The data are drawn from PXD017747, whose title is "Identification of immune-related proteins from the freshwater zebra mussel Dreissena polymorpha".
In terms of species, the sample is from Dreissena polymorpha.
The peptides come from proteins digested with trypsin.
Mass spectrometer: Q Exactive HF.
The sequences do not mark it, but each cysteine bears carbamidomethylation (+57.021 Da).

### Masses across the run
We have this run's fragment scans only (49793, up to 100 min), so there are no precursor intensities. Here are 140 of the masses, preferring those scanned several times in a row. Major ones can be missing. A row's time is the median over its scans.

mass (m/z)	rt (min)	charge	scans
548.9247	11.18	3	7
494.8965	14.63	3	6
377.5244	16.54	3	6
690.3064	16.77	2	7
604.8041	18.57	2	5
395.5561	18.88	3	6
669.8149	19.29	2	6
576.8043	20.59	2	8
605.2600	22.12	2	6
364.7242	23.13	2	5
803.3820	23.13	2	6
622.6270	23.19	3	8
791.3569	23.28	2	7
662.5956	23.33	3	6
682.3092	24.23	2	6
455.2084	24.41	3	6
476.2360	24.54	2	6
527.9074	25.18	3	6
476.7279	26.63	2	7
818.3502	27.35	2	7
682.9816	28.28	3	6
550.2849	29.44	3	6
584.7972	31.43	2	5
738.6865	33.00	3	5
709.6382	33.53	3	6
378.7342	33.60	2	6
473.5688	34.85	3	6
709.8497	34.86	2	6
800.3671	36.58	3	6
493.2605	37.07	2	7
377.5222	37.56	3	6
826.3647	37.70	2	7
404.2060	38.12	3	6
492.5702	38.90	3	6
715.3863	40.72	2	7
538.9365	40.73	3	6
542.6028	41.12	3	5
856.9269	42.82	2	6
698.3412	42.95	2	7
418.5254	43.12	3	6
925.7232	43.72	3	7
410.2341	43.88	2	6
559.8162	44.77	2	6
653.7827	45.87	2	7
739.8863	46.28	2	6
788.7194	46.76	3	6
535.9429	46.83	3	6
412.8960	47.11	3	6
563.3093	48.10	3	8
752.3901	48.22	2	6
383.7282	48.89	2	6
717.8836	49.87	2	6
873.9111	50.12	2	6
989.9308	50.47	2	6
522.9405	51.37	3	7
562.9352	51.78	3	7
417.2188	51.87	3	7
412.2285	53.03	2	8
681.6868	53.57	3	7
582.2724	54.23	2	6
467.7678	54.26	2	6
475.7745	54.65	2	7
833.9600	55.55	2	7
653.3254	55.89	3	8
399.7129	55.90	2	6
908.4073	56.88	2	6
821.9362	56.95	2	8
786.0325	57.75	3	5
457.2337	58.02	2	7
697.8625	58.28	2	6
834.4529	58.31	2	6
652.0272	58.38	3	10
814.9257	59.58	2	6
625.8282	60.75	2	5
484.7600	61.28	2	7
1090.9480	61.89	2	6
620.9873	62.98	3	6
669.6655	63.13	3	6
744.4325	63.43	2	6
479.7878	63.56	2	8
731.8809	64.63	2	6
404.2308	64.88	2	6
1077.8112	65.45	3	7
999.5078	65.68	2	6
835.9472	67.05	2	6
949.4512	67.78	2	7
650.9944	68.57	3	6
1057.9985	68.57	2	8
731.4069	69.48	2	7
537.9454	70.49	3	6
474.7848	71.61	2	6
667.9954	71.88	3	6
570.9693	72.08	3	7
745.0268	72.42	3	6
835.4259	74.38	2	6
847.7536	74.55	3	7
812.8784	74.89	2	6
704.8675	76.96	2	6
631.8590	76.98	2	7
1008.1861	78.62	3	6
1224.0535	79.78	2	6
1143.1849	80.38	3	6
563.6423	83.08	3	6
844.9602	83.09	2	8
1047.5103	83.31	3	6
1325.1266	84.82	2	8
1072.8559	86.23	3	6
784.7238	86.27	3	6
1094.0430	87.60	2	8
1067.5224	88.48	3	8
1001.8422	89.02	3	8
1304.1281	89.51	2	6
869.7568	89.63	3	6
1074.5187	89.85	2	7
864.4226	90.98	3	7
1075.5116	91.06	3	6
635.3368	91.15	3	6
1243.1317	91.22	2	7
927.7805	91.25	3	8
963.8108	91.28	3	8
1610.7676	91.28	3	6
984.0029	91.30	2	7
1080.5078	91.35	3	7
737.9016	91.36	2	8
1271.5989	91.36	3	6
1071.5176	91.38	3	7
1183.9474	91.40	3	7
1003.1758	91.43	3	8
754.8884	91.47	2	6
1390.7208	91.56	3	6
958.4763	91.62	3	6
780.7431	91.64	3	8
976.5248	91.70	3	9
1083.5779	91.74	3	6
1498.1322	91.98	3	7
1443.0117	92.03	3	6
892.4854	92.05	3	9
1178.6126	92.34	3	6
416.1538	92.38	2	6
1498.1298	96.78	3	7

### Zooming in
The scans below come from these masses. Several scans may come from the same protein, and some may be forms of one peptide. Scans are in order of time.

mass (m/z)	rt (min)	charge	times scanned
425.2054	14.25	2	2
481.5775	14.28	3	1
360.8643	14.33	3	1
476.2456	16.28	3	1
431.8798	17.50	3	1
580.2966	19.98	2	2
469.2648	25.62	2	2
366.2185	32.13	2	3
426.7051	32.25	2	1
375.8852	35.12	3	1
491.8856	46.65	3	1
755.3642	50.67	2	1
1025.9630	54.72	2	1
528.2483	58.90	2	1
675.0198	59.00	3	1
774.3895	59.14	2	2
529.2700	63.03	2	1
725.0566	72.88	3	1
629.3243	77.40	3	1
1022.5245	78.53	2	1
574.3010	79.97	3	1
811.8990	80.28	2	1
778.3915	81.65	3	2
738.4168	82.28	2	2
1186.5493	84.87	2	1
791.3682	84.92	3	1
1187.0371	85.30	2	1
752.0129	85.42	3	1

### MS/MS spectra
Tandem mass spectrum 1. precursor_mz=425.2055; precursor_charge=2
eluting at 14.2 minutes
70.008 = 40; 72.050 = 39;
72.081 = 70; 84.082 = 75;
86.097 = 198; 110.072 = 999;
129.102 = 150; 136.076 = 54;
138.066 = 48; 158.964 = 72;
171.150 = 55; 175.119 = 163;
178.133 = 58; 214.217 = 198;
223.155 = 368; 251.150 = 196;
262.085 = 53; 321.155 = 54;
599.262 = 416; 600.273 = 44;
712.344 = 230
Peak identities:
72.081  V immonium
86.097  L/I immonium
110.072  H immonium
223.155  a2
251.150  b2
599.262  y5
712.344  y6
Match: HLPVSHC
Posterior probability: 0.30
Runners-up: something unlisted 0.70
Source protein: Uncharacterized protein (DPMN_185776, A0A9D4I7L2), if the peptide is right

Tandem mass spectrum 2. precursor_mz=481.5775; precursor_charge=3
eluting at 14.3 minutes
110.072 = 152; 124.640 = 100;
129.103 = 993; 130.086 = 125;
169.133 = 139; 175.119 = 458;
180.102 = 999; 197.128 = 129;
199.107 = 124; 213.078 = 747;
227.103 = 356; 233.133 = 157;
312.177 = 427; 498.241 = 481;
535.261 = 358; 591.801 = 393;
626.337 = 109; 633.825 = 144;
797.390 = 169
Peak identities:
110.072  H immonium
175.119  y1
197.128  b2-CH4SO
233.133  a2
312.177  y2
498.241  y4
535.261  y10++
591.801  y11++
626.337  y5
Match: IM(+15.99)LGSQGNKGEHR
Posterior probability: 0.99
Source protein: Uncharacterized protein (DPMN_186528, A0A9D4DNF8)

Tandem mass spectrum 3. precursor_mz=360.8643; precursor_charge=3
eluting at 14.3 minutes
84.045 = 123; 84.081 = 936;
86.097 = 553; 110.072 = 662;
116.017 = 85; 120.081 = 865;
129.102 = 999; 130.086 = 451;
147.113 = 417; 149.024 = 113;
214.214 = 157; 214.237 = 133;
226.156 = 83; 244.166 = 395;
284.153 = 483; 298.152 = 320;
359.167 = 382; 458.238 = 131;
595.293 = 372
Peak identities:
84.045  E-H2O immonium
84.081  K-NH3 immonium
86.097  L/I immonium
110.072  H immonium
129.102  y1-H2O
130.086  y1-NH3
147.113  y1
226.156  y2-H2O
244.166  y2
298.152  b5++
359.167  b3
458.238  b4
595.293  b5
Match: SRDVHLEPK
Posterior probability: 0.99
Source protein: Uncharacterized protein (DPMN_153448, A0A9D4FPZ4)

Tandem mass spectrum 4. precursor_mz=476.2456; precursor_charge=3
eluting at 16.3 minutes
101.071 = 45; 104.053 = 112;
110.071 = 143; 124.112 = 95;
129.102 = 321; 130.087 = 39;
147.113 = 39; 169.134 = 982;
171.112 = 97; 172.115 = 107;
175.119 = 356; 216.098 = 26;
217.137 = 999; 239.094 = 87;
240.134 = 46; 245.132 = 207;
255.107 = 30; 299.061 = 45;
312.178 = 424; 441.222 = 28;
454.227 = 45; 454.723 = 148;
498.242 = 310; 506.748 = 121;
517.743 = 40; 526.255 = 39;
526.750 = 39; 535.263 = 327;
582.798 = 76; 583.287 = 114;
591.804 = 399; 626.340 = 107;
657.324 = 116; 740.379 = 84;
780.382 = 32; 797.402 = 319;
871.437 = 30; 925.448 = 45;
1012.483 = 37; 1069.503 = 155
Against scan 2, the neutral mass is about 16.00 Da lighter. Recurring here: scan 2's y1, y2, y4, y5, y10++ and y11++.
Peak identities:
101.071  Q immonium
104.053  M immonium
110.071  H immonium
171.112  int(LG)
175.119  y1
216.098  int(SQ)
217.137  a2
245.132  b2
312.178  y2
441.222  y3
454.227  y8-H2O++
454.723  y8-NH3++
498.242  y4
506.748  y9++
526.255  y10-H2O++
526.750  y10-NH3++
535.263  y10++
582.798  y11-H2O++
583.287  y11-NH3++
591.804  y11++
626.340  y5
657.324  y12++
740.379  y6
780.382  y7-NH3
797.402  y7
925.448  y8
1012.483  y9
1069.503  y10
Match: IMLGSQGNKGEHR
Posterior probability: 0.99
Source protein: Uncharacterized protein (DPMN_186528, A0A9D4DNF8)

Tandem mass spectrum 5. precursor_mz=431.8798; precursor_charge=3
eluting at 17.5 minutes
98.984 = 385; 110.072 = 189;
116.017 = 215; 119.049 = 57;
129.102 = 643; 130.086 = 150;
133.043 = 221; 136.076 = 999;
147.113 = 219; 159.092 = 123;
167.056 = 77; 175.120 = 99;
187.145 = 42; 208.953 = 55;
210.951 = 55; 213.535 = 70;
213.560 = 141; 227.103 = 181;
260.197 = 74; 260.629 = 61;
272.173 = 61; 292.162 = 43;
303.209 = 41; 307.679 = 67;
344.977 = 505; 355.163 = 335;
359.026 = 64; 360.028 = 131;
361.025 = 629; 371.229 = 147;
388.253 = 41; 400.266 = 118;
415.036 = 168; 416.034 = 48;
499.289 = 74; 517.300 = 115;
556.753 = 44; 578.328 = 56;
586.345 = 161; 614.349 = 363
Peak identities:
129.102  y1-H2O
130.086  y1-NH3
133.043  C(cam) immonium
136.076  Y immonium
147.113  y1
260.197  y2
260.629  b4++
292.162  b2
307.679  y5++
355.163  int(PEQ)
371.229  y3-NH3
388.253  y3
499.289  y4-H2O
517.300  y4
614.349  y5
Match: YKNNCPEQLK
Posterior probability: 0.99
Source protein: MD-2-related lipid-recognition domain-containing protein (DPMN_188865, A0A9D4DSZ5)

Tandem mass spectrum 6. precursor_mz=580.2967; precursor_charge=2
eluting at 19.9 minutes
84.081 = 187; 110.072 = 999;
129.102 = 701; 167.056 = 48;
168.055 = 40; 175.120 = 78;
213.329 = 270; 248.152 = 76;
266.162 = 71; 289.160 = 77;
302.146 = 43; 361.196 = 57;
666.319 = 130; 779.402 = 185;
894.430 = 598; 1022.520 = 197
Peak identities:
84.081  K-NH3 immonium
110.072  H immonium
175.120  y1
248.152  b2-H2O
266.162  b2
289.160  y2
894.430  y7
Match: KHVCAKM(+15.99)NR
Posterior probability: 0.55
Runners-up: something unlisted 0.45
Source protein: Uncharacterized protein (DPMN_025684, A0A9D4RDV5), if the peptide is right

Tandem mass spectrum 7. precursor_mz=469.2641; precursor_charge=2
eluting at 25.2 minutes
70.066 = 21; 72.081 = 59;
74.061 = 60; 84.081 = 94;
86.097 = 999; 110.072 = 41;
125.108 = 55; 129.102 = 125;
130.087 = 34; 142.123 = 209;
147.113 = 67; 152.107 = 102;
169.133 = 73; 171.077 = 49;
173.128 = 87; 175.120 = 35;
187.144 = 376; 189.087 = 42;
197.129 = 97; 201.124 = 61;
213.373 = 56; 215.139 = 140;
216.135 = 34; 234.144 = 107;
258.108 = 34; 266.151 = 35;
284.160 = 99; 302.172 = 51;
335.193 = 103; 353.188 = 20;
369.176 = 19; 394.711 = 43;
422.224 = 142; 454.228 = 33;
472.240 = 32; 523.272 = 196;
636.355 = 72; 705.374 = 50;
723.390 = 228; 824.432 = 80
Peak identities:
74.061  T immonium
84.081  K-NH3 immonium
86.097  L/I immonium
129.102  y1-H2O
130.087  y1-NH3
147.113  y1
171.077  int(TS-H2O)
173.128  int(SL-CO)
187.144  a2
189.087  int(TS)
197.129  b2-H2O
201.124  int(SL)
215.139  b2
216.135  y2-H2O
234.144  y2
284.160  b3-H2O
302.172  b3
335.193  y3
353.188  y7-H2O++
422.224  y4
523.272  y5
636.355  y6
705.374  y7-H2O
723.390  y7
824.432  y8
Match: LTSLTSTSK
Posterior probability: 0.99
Source protein: Uncharacterized protein (DPMN_186528, A0A9D4DNF8)

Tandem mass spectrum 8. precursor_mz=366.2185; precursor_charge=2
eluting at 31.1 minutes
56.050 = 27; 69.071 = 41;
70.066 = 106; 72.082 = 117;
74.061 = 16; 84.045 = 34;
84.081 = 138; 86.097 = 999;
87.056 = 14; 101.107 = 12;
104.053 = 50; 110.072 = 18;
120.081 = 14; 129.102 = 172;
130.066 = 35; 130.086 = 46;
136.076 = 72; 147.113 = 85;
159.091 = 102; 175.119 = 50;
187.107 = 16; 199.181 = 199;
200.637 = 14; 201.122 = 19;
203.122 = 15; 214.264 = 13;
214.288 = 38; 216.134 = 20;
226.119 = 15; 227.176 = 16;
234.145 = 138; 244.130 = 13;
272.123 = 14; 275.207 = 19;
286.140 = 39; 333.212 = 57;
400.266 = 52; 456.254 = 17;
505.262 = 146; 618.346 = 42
Peak identities:
72.082  V immonium
84.081  K-NH3 immonium
86.097  L/I immonium
101.107  K immonium
129.102  y1-H2O
130.086  y1-NH3
147.113  y1
187.107  int(VS)
199.181  a2
216.134  y2-H2O
227.176  b2
234.145  y2
244.130  y5-H2O++
272.123  int(GDV)
286.140  int(LGD)
333.212  y3
505.262  y5
618.346  y6
Match: LLGDVSK
Posterior probability: 0.98
Source protein: MRH domain-containing protein (DPMN_052480, A0A9D4HRB5)

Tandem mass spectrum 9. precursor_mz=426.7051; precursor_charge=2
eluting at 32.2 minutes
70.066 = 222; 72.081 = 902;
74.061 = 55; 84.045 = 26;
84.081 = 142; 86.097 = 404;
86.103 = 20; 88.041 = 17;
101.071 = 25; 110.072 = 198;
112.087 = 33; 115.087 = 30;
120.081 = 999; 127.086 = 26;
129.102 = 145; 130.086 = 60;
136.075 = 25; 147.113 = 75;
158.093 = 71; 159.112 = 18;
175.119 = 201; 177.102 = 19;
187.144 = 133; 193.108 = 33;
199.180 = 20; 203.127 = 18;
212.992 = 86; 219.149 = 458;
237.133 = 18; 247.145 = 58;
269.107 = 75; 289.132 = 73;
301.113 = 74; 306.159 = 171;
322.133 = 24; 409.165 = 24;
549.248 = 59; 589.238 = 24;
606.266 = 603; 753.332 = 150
Peak identities:
72.081  V immonium
84.045  E-H2O immonium
112.087  R-NH3 immonium
120.081  F immonium
158.093  y1-NH3
175.119  y1
219.149  a2
247.145  b2
289.132  y2-NH3
301.113  int(GNE)
306.159  y2
549.248  y4
589.238  y5-NH3
606.266  y5
753.332  y6
Match: VFGNEMR
Posterior probability: 0.99
Source protein: Uncharacterized protein (DPMN_057005, A0A9D4CVF5)

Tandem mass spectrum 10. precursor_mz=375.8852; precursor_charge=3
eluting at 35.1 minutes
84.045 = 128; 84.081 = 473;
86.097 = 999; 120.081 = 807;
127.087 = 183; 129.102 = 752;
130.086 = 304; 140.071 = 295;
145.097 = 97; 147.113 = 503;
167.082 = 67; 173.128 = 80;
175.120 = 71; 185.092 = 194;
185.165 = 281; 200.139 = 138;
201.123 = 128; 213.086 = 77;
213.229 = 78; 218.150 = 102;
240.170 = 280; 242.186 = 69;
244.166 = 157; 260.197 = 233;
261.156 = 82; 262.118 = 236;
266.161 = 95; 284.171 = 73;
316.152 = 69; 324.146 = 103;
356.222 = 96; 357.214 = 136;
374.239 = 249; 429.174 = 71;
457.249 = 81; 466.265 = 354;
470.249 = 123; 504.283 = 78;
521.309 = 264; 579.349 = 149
Peak identities:
84.081  K-NH3 immonium
86.097  L/I immonium
129.102  y1-H2O
130.086  y1-NH3
147.113  y1
185.165  a2
266.161  y2-H2O
284.171  y2
316.152  int(LSD)
356.222  y5++
357.214  int(DLK)
457.249  y7++
470.249  y3
Match: VLSDLKWHK
Posterior probability: 0.99
Source protein: Uncharacterized protein (DPMN_186528, A0A9D4DNF8)

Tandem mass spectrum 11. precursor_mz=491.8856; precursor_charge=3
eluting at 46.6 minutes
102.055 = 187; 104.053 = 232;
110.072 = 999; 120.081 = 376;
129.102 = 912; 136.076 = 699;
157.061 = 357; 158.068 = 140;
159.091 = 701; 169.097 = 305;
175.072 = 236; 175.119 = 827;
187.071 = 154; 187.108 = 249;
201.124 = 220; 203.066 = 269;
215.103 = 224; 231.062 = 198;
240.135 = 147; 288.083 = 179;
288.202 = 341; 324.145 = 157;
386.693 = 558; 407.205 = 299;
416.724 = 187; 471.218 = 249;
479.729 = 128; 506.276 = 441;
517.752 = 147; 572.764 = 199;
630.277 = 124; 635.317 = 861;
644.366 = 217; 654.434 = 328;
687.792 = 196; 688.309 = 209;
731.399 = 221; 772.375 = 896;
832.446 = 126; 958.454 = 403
Peak identities:
102.055  E immonium
104.053  M immonium
110.072  H immonium
159.091  W immonium
175.119  y1
187.071  int(GE)
187.108  a2
201.124  int(VT)
203.066  int(DD-CO)
215.103  b2
231.062  int(DD)
288.083  int(DDG)
324.145  int(WH)
386.693  y6++
407.205  y3
471.218  y7-NH3++
479.729  y7++
506.276  y4
572.764  y9++
630.277  y10++
635.317  y5
687.792  y11++
772.375  y6
958.454  y7
Match: VDDGEWHEVTMR
Posterior probability: 0.99
Source protein: Uncharacterized protein (DPMN_186528, A0A9D4DNF8)

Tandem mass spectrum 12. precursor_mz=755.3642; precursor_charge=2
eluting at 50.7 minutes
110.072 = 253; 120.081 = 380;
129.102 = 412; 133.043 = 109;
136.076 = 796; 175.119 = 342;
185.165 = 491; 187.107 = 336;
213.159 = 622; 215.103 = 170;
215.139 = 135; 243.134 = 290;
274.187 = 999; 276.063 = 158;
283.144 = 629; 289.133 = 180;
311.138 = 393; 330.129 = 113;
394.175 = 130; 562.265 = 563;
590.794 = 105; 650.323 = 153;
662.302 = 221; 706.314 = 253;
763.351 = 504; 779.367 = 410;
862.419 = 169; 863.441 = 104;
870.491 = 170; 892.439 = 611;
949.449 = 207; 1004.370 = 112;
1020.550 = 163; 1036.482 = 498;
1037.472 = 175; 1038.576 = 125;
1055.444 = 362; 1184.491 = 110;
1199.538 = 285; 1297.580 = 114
Peak identities:
129.102  y1-H2O
133.043  C(cam) immonium
136.076  Y immonium
185.165  a2
213.159  b2
394.175  y3
562.265  y5
706.314  y7
1055.444  y10
1184.491  y11
1297.580  y12
Match: LVLEYGEGSPACSK
Posterior probability: 0.90
Source protein: MRH domain-containing protein (DPMN_052480, A0A9D4HRB5)

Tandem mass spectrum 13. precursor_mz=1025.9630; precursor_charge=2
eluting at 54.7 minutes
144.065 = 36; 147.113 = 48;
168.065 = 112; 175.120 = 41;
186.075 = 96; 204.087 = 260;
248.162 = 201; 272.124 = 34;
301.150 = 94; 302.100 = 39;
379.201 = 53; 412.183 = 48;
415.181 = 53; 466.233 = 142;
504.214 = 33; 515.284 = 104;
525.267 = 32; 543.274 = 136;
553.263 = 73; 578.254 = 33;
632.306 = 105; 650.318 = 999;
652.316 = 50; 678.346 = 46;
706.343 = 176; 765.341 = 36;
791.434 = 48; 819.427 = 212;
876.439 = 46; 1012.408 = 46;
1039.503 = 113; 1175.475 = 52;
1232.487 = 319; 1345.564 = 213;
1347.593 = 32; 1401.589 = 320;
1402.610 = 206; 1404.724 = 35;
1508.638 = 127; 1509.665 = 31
Peak identities:
147.113  y1
248.162  y2
272.124  int(PSS)
301.150  b3
302.100  int(GDE)
379.201  y3
412.183  b4-H2O
415.181  int(GDEL)
466.233  y4
504.214  int(PSSMT)
515.284  a5
525.267  b5-H2O
543.274  b5
553.263  y5
632.306  y6-H2O
650.318  y6
678.346  a6
706.343  b6
765.341  y7
791.434  a7
819.427  b7
876.439  b8
1012.408  y9
1039.503  b9
1175.475  y10
1232.487  y11
1345.564  y12
1401.589  b12
1508.638  y13
Match: KGDELYLGYCSDPSSMTK
Posterior probability: 0.99
Source protein: Uncharacterized protein (DPMN_186528, A0A9D4DNF8)

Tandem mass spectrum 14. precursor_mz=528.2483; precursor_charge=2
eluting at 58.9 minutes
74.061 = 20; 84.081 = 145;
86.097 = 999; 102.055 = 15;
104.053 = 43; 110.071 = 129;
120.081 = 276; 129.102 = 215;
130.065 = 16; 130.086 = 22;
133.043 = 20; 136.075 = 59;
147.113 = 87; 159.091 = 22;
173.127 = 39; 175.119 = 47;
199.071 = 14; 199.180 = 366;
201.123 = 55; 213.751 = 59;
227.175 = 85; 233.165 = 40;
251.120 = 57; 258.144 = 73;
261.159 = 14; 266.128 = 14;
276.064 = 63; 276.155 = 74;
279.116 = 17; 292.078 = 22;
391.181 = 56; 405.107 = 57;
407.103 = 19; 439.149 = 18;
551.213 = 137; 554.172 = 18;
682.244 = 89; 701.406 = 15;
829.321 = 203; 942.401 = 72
Peak identities:
84.081  K-NH3 immonium
86.097  L/I immonium
102.055  E immonium
104.053  M immonium
120.081  F immonium
129.102  y1-H2O
130.086  y1-NH3
133.043  C(cam) immonium
147.113  y1
199.180  a2
227.175  b2
233.165  int(LF-CO)
251.120  int(FM-CO)
258.144  y2-H2O
261.159  int(LF)
276.064  int(CD)
276.155  y2
279.116  int(FM)
292.078  int(MC)
391.181  y3
405.107  int(CDE)
407.103  int(MCD)
439.149  int(FMC)
551.213  y4
554.172  int(FMCD)
682.244  y5
829.321  y6
942.401  y7
Match: ILFMCDEK
Posterior probability: 0.99
Source protein: MRH domain-containing protein (DPMN_052480, A0A9D4HRB5)

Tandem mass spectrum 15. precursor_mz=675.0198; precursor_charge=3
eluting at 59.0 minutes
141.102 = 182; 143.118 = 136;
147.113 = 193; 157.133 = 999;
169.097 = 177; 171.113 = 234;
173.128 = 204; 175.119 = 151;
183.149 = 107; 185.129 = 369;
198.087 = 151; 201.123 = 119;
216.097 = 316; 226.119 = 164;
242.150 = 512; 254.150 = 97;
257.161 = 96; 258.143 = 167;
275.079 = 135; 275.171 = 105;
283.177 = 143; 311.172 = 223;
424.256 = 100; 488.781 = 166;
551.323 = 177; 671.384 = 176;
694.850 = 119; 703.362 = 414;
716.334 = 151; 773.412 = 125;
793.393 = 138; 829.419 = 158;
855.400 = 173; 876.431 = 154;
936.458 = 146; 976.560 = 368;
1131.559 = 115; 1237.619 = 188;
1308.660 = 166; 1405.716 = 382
Peak identities: none
Match: no peptide assigned

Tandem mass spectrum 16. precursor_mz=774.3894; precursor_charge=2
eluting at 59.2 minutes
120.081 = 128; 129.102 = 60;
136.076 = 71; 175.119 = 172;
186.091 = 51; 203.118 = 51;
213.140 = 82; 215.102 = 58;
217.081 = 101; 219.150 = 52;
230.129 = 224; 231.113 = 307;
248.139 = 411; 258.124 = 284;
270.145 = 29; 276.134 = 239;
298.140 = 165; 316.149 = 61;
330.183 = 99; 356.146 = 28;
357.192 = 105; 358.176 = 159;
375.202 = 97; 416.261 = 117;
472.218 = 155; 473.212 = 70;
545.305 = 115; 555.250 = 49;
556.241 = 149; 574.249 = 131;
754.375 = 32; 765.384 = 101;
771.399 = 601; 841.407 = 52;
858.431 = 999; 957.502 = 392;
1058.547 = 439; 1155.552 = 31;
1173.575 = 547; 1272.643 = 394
Peak identities:
120.081  F immonium
175.119  y1
215.102  int(VD)
217.081  int(DT)
248.139  a2
258.124  b2-H2O
276.134  b2
298.140  int(VDT-H2O)
316.149  int(VDT)
356.146  int(PEE)
357.192  b3-H2O
358.176  b3-NH3
375.202  b3
416.261  y3
472.218  b4-H2O
545.305  y4
574.249  b5-NH3
754.375  y6-NH3
765.384  precursor-H2O++
771.399  y6
841.407  y7-NH3
858.431  y7
957.502  y8
1058.547  y9
1173.575  y10
1272.643  y11
Match: QFVDTVSPEELQR
Posterior probability: 0.99
Source protein: Uncharacterized protein (DPMN_186528, A0A9D4DNF8)

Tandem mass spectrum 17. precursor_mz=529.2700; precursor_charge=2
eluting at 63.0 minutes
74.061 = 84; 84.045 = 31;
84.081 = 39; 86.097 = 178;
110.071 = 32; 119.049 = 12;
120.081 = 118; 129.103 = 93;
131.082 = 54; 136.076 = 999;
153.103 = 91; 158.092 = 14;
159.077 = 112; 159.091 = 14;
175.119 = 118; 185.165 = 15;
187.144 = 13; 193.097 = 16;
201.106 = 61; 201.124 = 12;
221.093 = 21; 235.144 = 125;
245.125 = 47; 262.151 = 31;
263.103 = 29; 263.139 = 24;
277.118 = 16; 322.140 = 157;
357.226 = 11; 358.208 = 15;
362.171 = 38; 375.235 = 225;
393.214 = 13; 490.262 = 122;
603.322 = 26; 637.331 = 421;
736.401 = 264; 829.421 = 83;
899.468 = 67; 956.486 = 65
Peak identities:
74.061  a1
86.097  L/I immonium
120.081  F immonium
131.082  a2
136.076  Y immonium
158.092  y1-NH3
159.077  b2
175.119  y1
193.097  int(GY-CO)
201.124  int(LS)
221.093  int(GY)
235.144  int(YV-CO)
245.125  y2-NH3
262.151  y2
263.103  int(FD)
263.139  int(YV)
322.140  b3
357.226  y3-H2O
358.208  y3-NH3
362.171  int(VFD)
375.235  y3
490.262  y4
637.331  y5
736.401  y6
899.468  y7
956.486  y8
Match: TGYVFDLSR
Posterior probability: 0.99
Source protein: MRH domain-containing protein (DPMN_052480, A0A9D4HRB5)

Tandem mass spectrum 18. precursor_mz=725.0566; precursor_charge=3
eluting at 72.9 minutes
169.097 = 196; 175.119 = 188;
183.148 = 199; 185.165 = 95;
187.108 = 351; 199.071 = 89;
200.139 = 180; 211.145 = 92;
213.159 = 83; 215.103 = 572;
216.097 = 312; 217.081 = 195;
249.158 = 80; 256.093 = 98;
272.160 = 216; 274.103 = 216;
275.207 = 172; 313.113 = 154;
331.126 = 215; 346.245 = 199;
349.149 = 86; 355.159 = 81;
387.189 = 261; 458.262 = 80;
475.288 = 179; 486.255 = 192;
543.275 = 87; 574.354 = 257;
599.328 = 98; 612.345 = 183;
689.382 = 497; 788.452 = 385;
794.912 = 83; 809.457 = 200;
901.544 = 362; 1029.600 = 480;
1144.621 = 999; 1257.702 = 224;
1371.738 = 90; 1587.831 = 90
Peak identities:
185.165  int(LV-CO)
187.108  a2
199.071  int(DT-H2O)
200.139  int(AK)
213.159  int(LV)
215.103  b2
216.097  int(TN)
217.081  int(DT)
256.093  int(DTG-H2O)
272.160  int(TGL)
274.103  int(DTG)
275.207  y2
313.113  int(DTN-H2O)
331.126  int(DTN)
346.245  y3
355.159  b4-H2O
387.189  int(DTGL)
458.262  y4-NH3
475.288  y4
486.255  b5
574.354  y5
689.382  y6
788.452  y7
901.544  y8
1029.600  y10
1144.621  y11
1257.702  y12
1371.738  y13
1587.831  y15
Match: VDTGLVDTNIDGALVDVEAKK isolated at M+1
Posterior probability: 0.98
Source protein: Uncharacterized protein (DPMN_186528, A0A9D4DNF8)

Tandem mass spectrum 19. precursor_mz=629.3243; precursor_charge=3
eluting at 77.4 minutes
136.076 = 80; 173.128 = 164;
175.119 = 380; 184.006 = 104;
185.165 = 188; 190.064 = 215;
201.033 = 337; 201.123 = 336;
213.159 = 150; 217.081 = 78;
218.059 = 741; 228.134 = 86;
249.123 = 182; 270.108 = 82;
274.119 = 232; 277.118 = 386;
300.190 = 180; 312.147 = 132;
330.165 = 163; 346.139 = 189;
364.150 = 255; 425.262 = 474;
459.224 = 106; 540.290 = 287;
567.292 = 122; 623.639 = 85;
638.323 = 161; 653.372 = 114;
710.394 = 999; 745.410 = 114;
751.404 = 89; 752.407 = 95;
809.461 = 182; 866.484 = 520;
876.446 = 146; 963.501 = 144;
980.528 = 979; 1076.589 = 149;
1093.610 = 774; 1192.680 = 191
Peak identities:
173.128  int(SL-CO)
175.119  y1
185.165  int(LV-CO)
190.064  a2
201.123  int(SL)
213.159  int(LV)
217.081  int(ES)
218.059  b2
228.134  int(IN)
249.123  int(FE-CO)
277.118  int(FE)
300.190  int(SLV)
330.165  int(ESL)
346.139  int(FES-H2O)
364.150  int(FES)
425.262  y3
540.290  y4
653.372  y5
710.394  y6
809.461  y7
866.484  y8
963.501  y9-NH3
980.528  y9
1076.589  y10-NH3
1093.610  y10
1192.680  y11
Match: GCFESLVINGVGIDLHR
Posterior probability: 0.99
Source protein: Uncharacterized protein (DPMN_186528, A0A9D4DNF8)

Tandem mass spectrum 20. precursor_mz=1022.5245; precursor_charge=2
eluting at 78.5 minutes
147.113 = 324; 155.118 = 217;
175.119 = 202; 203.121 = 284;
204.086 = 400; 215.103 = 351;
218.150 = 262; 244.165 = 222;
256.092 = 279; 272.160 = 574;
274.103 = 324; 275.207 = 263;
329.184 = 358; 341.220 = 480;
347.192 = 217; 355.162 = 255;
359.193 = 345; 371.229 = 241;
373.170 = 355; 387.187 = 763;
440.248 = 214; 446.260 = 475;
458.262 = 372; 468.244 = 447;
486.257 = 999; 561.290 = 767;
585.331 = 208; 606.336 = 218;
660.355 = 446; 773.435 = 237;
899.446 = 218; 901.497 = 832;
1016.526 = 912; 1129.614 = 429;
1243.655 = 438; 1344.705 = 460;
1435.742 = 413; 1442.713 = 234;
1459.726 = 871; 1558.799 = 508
Peak identities:
147.113  y1
215.103  b2
218.150  y2
256.092  int(DTG-H2O)
272.160  int(TGL)
274.103  int(DTG)
329.184  y3-H2O
341.220  int(GALV)
347.192  y3
355.162  b4-H2O
371.229  int(TGLV)
373.170  b4
387.187  int(DTGL)
446.260  y4
458.262  a5
468.244  b5-H2O
486.257  b5
561.290  y5
585.331  b6
660.355  y6
773.435  y7
901.497  y9
1016.526  y10
1129.614  y11
1243.655  y12
1344.705  y13
1442.713  y14-NH3
1459.726  y14
1558.799  y15
Match: VDTGLVDTNIDGALVDVEAK
Posterior probability: 0.99
Source protein: Uncharacterized protein (DPMN_186528, A0A9D4DNF8)

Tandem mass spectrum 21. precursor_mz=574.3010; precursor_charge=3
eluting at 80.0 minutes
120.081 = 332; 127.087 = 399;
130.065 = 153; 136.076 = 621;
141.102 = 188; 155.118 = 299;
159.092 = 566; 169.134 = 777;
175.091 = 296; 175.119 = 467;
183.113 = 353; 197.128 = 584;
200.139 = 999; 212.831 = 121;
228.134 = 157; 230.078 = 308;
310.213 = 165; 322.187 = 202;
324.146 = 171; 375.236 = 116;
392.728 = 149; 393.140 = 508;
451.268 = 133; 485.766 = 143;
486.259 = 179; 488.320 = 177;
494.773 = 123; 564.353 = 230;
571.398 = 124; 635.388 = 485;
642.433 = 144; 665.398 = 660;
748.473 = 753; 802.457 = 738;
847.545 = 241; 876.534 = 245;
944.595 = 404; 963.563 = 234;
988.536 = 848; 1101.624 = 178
Peak identities:
136.076  Y immonium
159.092  W immonium
175.119  y1
200.139  a2
228.134  b2
230.078  int(ND)
324.146  int(WH)
392.728  y6-H2O++
393.140  int(NDY)
451.268  y3
485.766  y7-H2O++
486.259  y7-NH3++
494.773  y7++
564.353  y4
665.398  y5
802.457  y6
988.536  y7
1101.624  y8
Match: NLNDYIWHTLYIR
Posterior probability: 0.99
Source protein: Uncharacterized protein (DPMN_186528, A0A9D4DNF8)

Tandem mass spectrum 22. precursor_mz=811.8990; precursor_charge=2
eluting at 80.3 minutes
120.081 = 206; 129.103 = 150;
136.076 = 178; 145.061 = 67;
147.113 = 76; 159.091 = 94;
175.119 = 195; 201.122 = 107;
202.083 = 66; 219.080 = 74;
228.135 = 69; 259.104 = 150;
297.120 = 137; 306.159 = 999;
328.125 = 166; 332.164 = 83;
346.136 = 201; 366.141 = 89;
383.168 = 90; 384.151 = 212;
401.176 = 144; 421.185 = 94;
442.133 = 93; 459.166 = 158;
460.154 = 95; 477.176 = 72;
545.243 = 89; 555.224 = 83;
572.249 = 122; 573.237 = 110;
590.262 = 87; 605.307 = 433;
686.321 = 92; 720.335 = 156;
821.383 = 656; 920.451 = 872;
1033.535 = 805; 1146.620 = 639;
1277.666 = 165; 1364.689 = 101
Peak identities:
145.061  b2
175.119  y1
201.122  int(VT)
202.083  int(NS)
219.080  int(SM)
259.104  b3
328.125  b4-H2O
332.164  int(SML)
346.136  b4
459.166  b5-H2O
460.154  b5-NH3
477.176  b5
572.249  b6-H2O
573.237  b6-NH3
590.262  b6
605.307  y5
686.321  b7-NH3
720.335  y6
821.383  y7
920.451  y8
1033.535  y9
1146.620  y10
1277.666  y11
1364.689  y12
Match: SGNSMLLVTDP(+15.99)LGM(+15.99)R
Posterior probability: 0.70
Runners-up: something unlisted 0.30
Source protein: Uncharacterized protein (DPMN_186528, A0A9D4DNF8), if the peptide is right

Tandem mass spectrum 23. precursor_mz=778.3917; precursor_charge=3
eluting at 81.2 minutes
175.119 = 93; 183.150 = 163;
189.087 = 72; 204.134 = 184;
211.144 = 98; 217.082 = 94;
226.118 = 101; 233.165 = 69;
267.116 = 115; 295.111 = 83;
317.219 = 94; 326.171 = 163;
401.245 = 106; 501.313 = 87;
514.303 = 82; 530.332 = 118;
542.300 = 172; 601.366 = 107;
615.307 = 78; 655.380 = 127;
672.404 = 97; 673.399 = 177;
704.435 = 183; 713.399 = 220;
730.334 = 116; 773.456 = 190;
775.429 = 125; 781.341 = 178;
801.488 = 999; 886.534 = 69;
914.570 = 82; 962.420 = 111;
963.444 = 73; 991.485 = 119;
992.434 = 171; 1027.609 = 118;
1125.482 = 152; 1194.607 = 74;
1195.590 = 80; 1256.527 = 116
Peak identities:
189.087  b2
401.245  y7++
542.300  int(PPSFL)
655.380  int(PPSFLL)
704.435  y6
801.488  y7
914.570  y8
962.420  b9
1125.482  b10
1256.527  b11
Match: STECGKEGLYMYLPPSFLLK
Posterior probability: 0.40
Runners-up: something unlisted 0.60

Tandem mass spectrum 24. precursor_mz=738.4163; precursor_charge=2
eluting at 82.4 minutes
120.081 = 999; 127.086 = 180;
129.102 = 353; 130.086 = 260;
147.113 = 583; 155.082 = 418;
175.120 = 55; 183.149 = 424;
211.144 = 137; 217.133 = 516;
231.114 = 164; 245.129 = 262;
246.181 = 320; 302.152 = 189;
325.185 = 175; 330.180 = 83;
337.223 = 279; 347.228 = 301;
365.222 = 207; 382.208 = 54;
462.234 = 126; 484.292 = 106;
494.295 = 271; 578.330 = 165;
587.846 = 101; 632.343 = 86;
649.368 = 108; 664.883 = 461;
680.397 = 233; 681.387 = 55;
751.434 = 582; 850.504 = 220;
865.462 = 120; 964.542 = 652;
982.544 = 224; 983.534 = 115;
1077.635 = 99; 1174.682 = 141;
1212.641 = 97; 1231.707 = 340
Peak identities:
120.081  F immonium
127.086  int(PG-CO)
129.102  y1-H2O
130.086  y1-NH3
147.113  y1
155.082  int(PG)
183.149  int(PI-CO)
211.144  int(PI)
217.133  a2
245.129  b2
246.181  y2
302.152  b3
325.185  int(PIN)
347.228  y3
382.208  int(GPIN)
494.295  y4
578.330  int(PGPINV)
587.846  y11++
664.883  y13++
680.397  y6
751.434  y7
850.504  y8
865.462  b9-H2O
964.542  y9
982.544  b10
1077.635  y10
1174.682  y11
1212.641  b12-H2O
1231.707  y12
Match: FPGPINVASVFTVK
Posterior probability: 0.99
Source protein: MD-2-related lipid-recognition domain-containing protein (DPMN_188865, A0A9D4DSZ5)

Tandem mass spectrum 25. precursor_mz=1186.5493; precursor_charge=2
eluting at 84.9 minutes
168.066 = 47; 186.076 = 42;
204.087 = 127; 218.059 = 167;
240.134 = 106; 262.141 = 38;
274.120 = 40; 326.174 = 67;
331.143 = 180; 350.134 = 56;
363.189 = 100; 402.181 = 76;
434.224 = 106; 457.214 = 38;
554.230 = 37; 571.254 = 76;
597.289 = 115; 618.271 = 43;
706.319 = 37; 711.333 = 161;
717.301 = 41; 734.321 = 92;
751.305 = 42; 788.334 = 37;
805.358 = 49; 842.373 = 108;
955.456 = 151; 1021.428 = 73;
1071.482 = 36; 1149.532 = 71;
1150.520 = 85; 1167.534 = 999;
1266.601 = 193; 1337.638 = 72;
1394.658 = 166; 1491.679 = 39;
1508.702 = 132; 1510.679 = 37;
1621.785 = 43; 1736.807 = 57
Peak identities:
218.059  b2
262.141  y2
274.120  int(CL)
326.174  int(PDL)
331.143  b3
350.134  int(SFD)
363.189  y3
402.181  b4
434.224  y4
457.214  int(PDLM)
571.254  int(PDLMN)
597.289  y5
618.271  b6-H2O
711.333  y6
734.321  int(PDLMNY)
751.305  b7
842.373  y7
955.456  y8
1149.532  y10-H2O
1150.520  y10-NH3
1167.534  y10
1266.601  y11
1337.638  y12
1394.658  y13
1491.679  y14-NH3
1508.702  y14
1621.785  y15
1736.807  y16
Match: GCLASFDLNGAVPDLMNYATDK
Posterior probability: 0.99
Source protein: Uncharacterized protein (DPMN_186528, A0A9D4DNF8)

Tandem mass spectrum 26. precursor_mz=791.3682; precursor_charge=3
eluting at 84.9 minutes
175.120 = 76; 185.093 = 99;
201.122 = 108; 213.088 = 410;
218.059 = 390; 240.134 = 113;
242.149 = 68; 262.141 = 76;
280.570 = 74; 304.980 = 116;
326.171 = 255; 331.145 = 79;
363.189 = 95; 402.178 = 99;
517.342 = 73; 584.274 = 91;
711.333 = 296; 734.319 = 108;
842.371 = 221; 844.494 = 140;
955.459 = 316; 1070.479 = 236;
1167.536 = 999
Same neutral mass as scan 25, at another charge and at about the same time. Shared peaks include that scan's b3, b4, y2, y3, y6, y7, y8 and y10.
Peak identities:
185.093  int(PD-CO)
213.088  int(PD)
218.059  b2
262.141  y2
326.171  int(PDL)
331.145  b3
363.189  y3
402.178  b4
584.274  y10++
711.333  y6
734.319  int(PDLMNY)
842.371  y7
955.459  y8
1070.479  y9
1167.536  y10
Match: GCLASFDLNGAVPDLMNYATDK
Posterior probability: 0.90
Source protein: Uncharacterized protein (DPMN_186528, A0A9D4DNF8)

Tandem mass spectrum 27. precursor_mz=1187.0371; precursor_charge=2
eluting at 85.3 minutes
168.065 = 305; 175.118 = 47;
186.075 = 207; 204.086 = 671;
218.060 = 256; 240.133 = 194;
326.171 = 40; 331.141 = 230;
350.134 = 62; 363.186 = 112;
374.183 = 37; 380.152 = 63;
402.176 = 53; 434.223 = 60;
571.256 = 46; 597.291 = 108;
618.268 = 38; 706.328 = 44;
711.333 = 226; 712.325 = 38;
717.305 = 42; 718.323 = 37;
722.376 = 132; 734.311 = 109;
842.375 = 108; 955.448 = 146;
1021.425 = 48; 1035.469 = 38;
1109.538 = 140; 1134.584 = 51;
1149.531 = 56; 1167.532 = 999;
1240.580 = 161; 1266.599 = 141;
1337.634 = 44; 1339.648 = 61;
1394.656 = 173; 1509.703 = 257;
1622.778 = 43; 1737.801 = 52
Compared with scan 25, the neutral mass is about 0.98 Da heavier. Recurring here: scan 25's y5, y6, y7, y8, y10, y11, y12 and y13. Moved by the same mass: scan 25's y14 to 1509.703, y15 to 1622.778, y16 to 1737.801.
Peak identities:
218.060  b2
326.171  int(PDL)
331.141  b3
350.134  int(SFD)
363.186  y3
374.183  a4
402.176  b4
434.223  y4
571.256  int(PDLMN)
597.291  y5
618.268  b6-H2O
711.333  y6
734.311  int(PDLMNY)
842.375  y7
955.448  y8
1149.531  y10-H2O
1167.532  y10
1266.599  y11
1337.634  y12
1394.656  y13
1509.703  y14
1622.778  y15
1737.801  y16
Match: GCLASFDLN(+0.98)GAVPDLMNYATDK
Posterior probability: 0.99
Source protein: Uncharacterized protein (DPMN_186528, A0A9D4DNF8)

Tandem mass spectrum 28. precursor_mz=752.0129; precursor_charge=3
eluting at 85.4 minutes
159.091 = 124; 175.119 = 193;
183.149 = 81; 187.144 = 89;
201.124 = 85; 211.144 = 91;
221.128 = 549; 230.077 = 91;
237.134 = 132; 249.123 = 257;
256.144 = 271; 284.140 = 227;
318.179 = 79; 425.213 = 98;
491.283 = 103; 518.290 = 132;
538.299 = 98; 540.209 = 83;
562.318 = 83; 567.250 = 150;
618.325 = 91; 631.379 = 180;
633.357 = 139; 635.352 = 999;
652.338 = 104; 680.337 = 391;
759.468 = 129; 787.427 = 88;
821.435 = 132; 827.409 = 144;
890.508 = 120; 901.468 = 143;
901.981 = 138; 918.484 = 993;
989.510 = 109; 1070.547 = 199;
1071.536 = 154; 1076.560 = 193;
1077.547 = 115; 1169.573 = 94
Peak identities:
159.091  W immonium
175.119  y1
183.149  int(PL-CO)
211.144  int(PL)
221.128  a2
230.077  int(DN)
249.123  b2
256.144  int(PW-CO)
284.140  int(PW)
318.179  y5++
425.213  y3
538.299  y4
540.209  int(YDNF)
618.325  y5-NH3
635.352  y5
821.435  y6
918.484  y7
989.510  y8
1076.560  y9
Match: TFFGGYDNFESAPWPLYSR
Posterior probability: 0.99
Source protein: Uncharacterized protein (DPMN_186528, A0A9D4DNF8)

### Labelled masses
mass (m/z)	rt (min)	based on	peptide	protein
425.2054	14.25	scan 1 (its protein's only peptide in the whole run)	HLPVSHC (only a guess)	Uncharacterized protein (A0A9D4I7L2), if the peptide is right (rests on one peptide)
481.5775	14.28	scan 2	IM(+15.99)LGSQGNKGEHR	Uncharacterized protein (A0A9D4DNF8)
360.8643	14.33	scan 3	SRDVHLEPK	Uncharacterized protein (A0A9D4FPZ4)
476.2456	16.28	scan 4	IMLGSQGNKGEHR	Uncharacterized protein (A0A9D4DNF8)
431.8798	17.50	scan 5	YKNNCPEQLK	MD-2-related lipid-recognition domain-containing protein (A0A9D4DSZ5)
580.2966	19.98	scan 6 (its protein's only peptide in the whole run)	KHVCAKM(+15.99)NR (uncertain)	Uncharacterized protein (A0A9D4RDV5), if the peptide is right (rests on one peptide)
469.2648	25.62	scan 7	LTSLTSTSK	Uncharacterized protein (A0A9D4DNF8)
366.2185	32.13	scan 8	LLGDVSK	MRH domain-containing protein (A0A9D4HRB5)
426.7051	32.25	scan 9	VFGNEMR	Uncharacterized protein (A0A9D4CVF5)
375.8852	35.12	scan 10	VLSDLKWHK	Uncharacterized protein (A0A9D4DNF8)
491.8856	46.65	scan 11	VDDGEWHEVTMR	Uncharacterized protein (A0A9D4DNF8)
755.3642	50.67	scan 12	LVLEYGEGSPACSK	MRH domain-containing protein (A0A9D4HRB5)
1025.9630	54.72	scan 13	KGDELYLGYCSDPSSMTK	Uncharacterized protein (A0A9D4DNF8)
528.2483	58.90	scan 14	ILFMCDEK	MRH domain-containing protein (A0A9D4HRB5)
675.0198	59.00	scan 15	unknown	-
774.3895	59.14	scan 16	QFVDTVSPEELQR	Uncharacterized protein (A0A9D4DNF8)
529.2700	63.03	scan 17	TGYVFDLSR	MRH domain-containing protein (A0A9D4HRB5)
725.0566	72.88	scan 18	VDTGLVDTNIDGALVDVEAKK isolated at M+1	Uncharacterized protein (A0A9D4DNF8)
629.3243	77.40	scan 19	GCFESLVINGVGIDLHR	Uncharacterized protein (A0A9D4DNF8)
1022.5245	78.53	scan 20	VDTGLVDTNIDGALVDVEAK	Uncharacterized protein (A0A9D4DNF8)
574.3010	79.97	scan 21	NLNDYIWHTLYIR	Uncharacterized protein (A0A9D4DNF8)
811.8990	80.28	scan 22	SGNSMLLVTDP(+15.99)LGM(+15.99)R (uncertain)	Uncharacterized protein (A0A9D4DNF8), if the peptide is right
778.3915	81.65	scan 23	STECGKEGLYMYLPPSFLLK (only a guess)	-
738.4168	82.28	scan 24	FPGPINVASVFTVK	MD-2-related lipid-recognition domain-containing protein (A0A9D4DSZ5)
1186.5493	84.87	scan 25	GCLASFDLNGAVPDLMNYATDK	Uncharacterized protein (A0A9D4DNF8)
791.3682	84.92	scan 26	GCLASFDLNGAVPDLMNYATDK	Uncharacterized protein (A0A9D4DNF8)
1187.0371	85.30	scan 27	GCLASFDLN(+0.98)GAVPDLMNYATDK	Uncharacterized protein (A0A9D4DNF8)
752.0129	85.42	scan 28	TFFGGYDNFESAPWPLYSR	Uncharacterized protein (A0A9D4DNF8)

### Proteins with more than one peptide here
- Scans 2, 4, 7, 10, 11, 13, 16, 18, 19, 20, 21, 25, 26, 27 and 28: 12 peptides of Uncharacterized protein (DPMN_186528, A0A9D4DNF8). These scans cover residues 31-39, 125-133, 180-200, 332-343, 359-371, 377-395, 400-416, 550-562, 594-606, 797-818 and 981-998 of its 1010 residues. Scan 22 may belong here too.
- Scans 5 and 24: 2 peptides of MD-2-related lipid-recognition domain-containing protein (DPMN_188865, A0A9D4DSZ5). These scans cover residues 88-101 and 140-149 of its 206 residues.
- Scans 8, 12, 14 and 17: 4 peptides of MRH domain-containing protein (DPMN_052480, A0A9D4HRB5). These scans cover residues 51-58, 110-118, 619-632 and 746-752 of its 971 residues.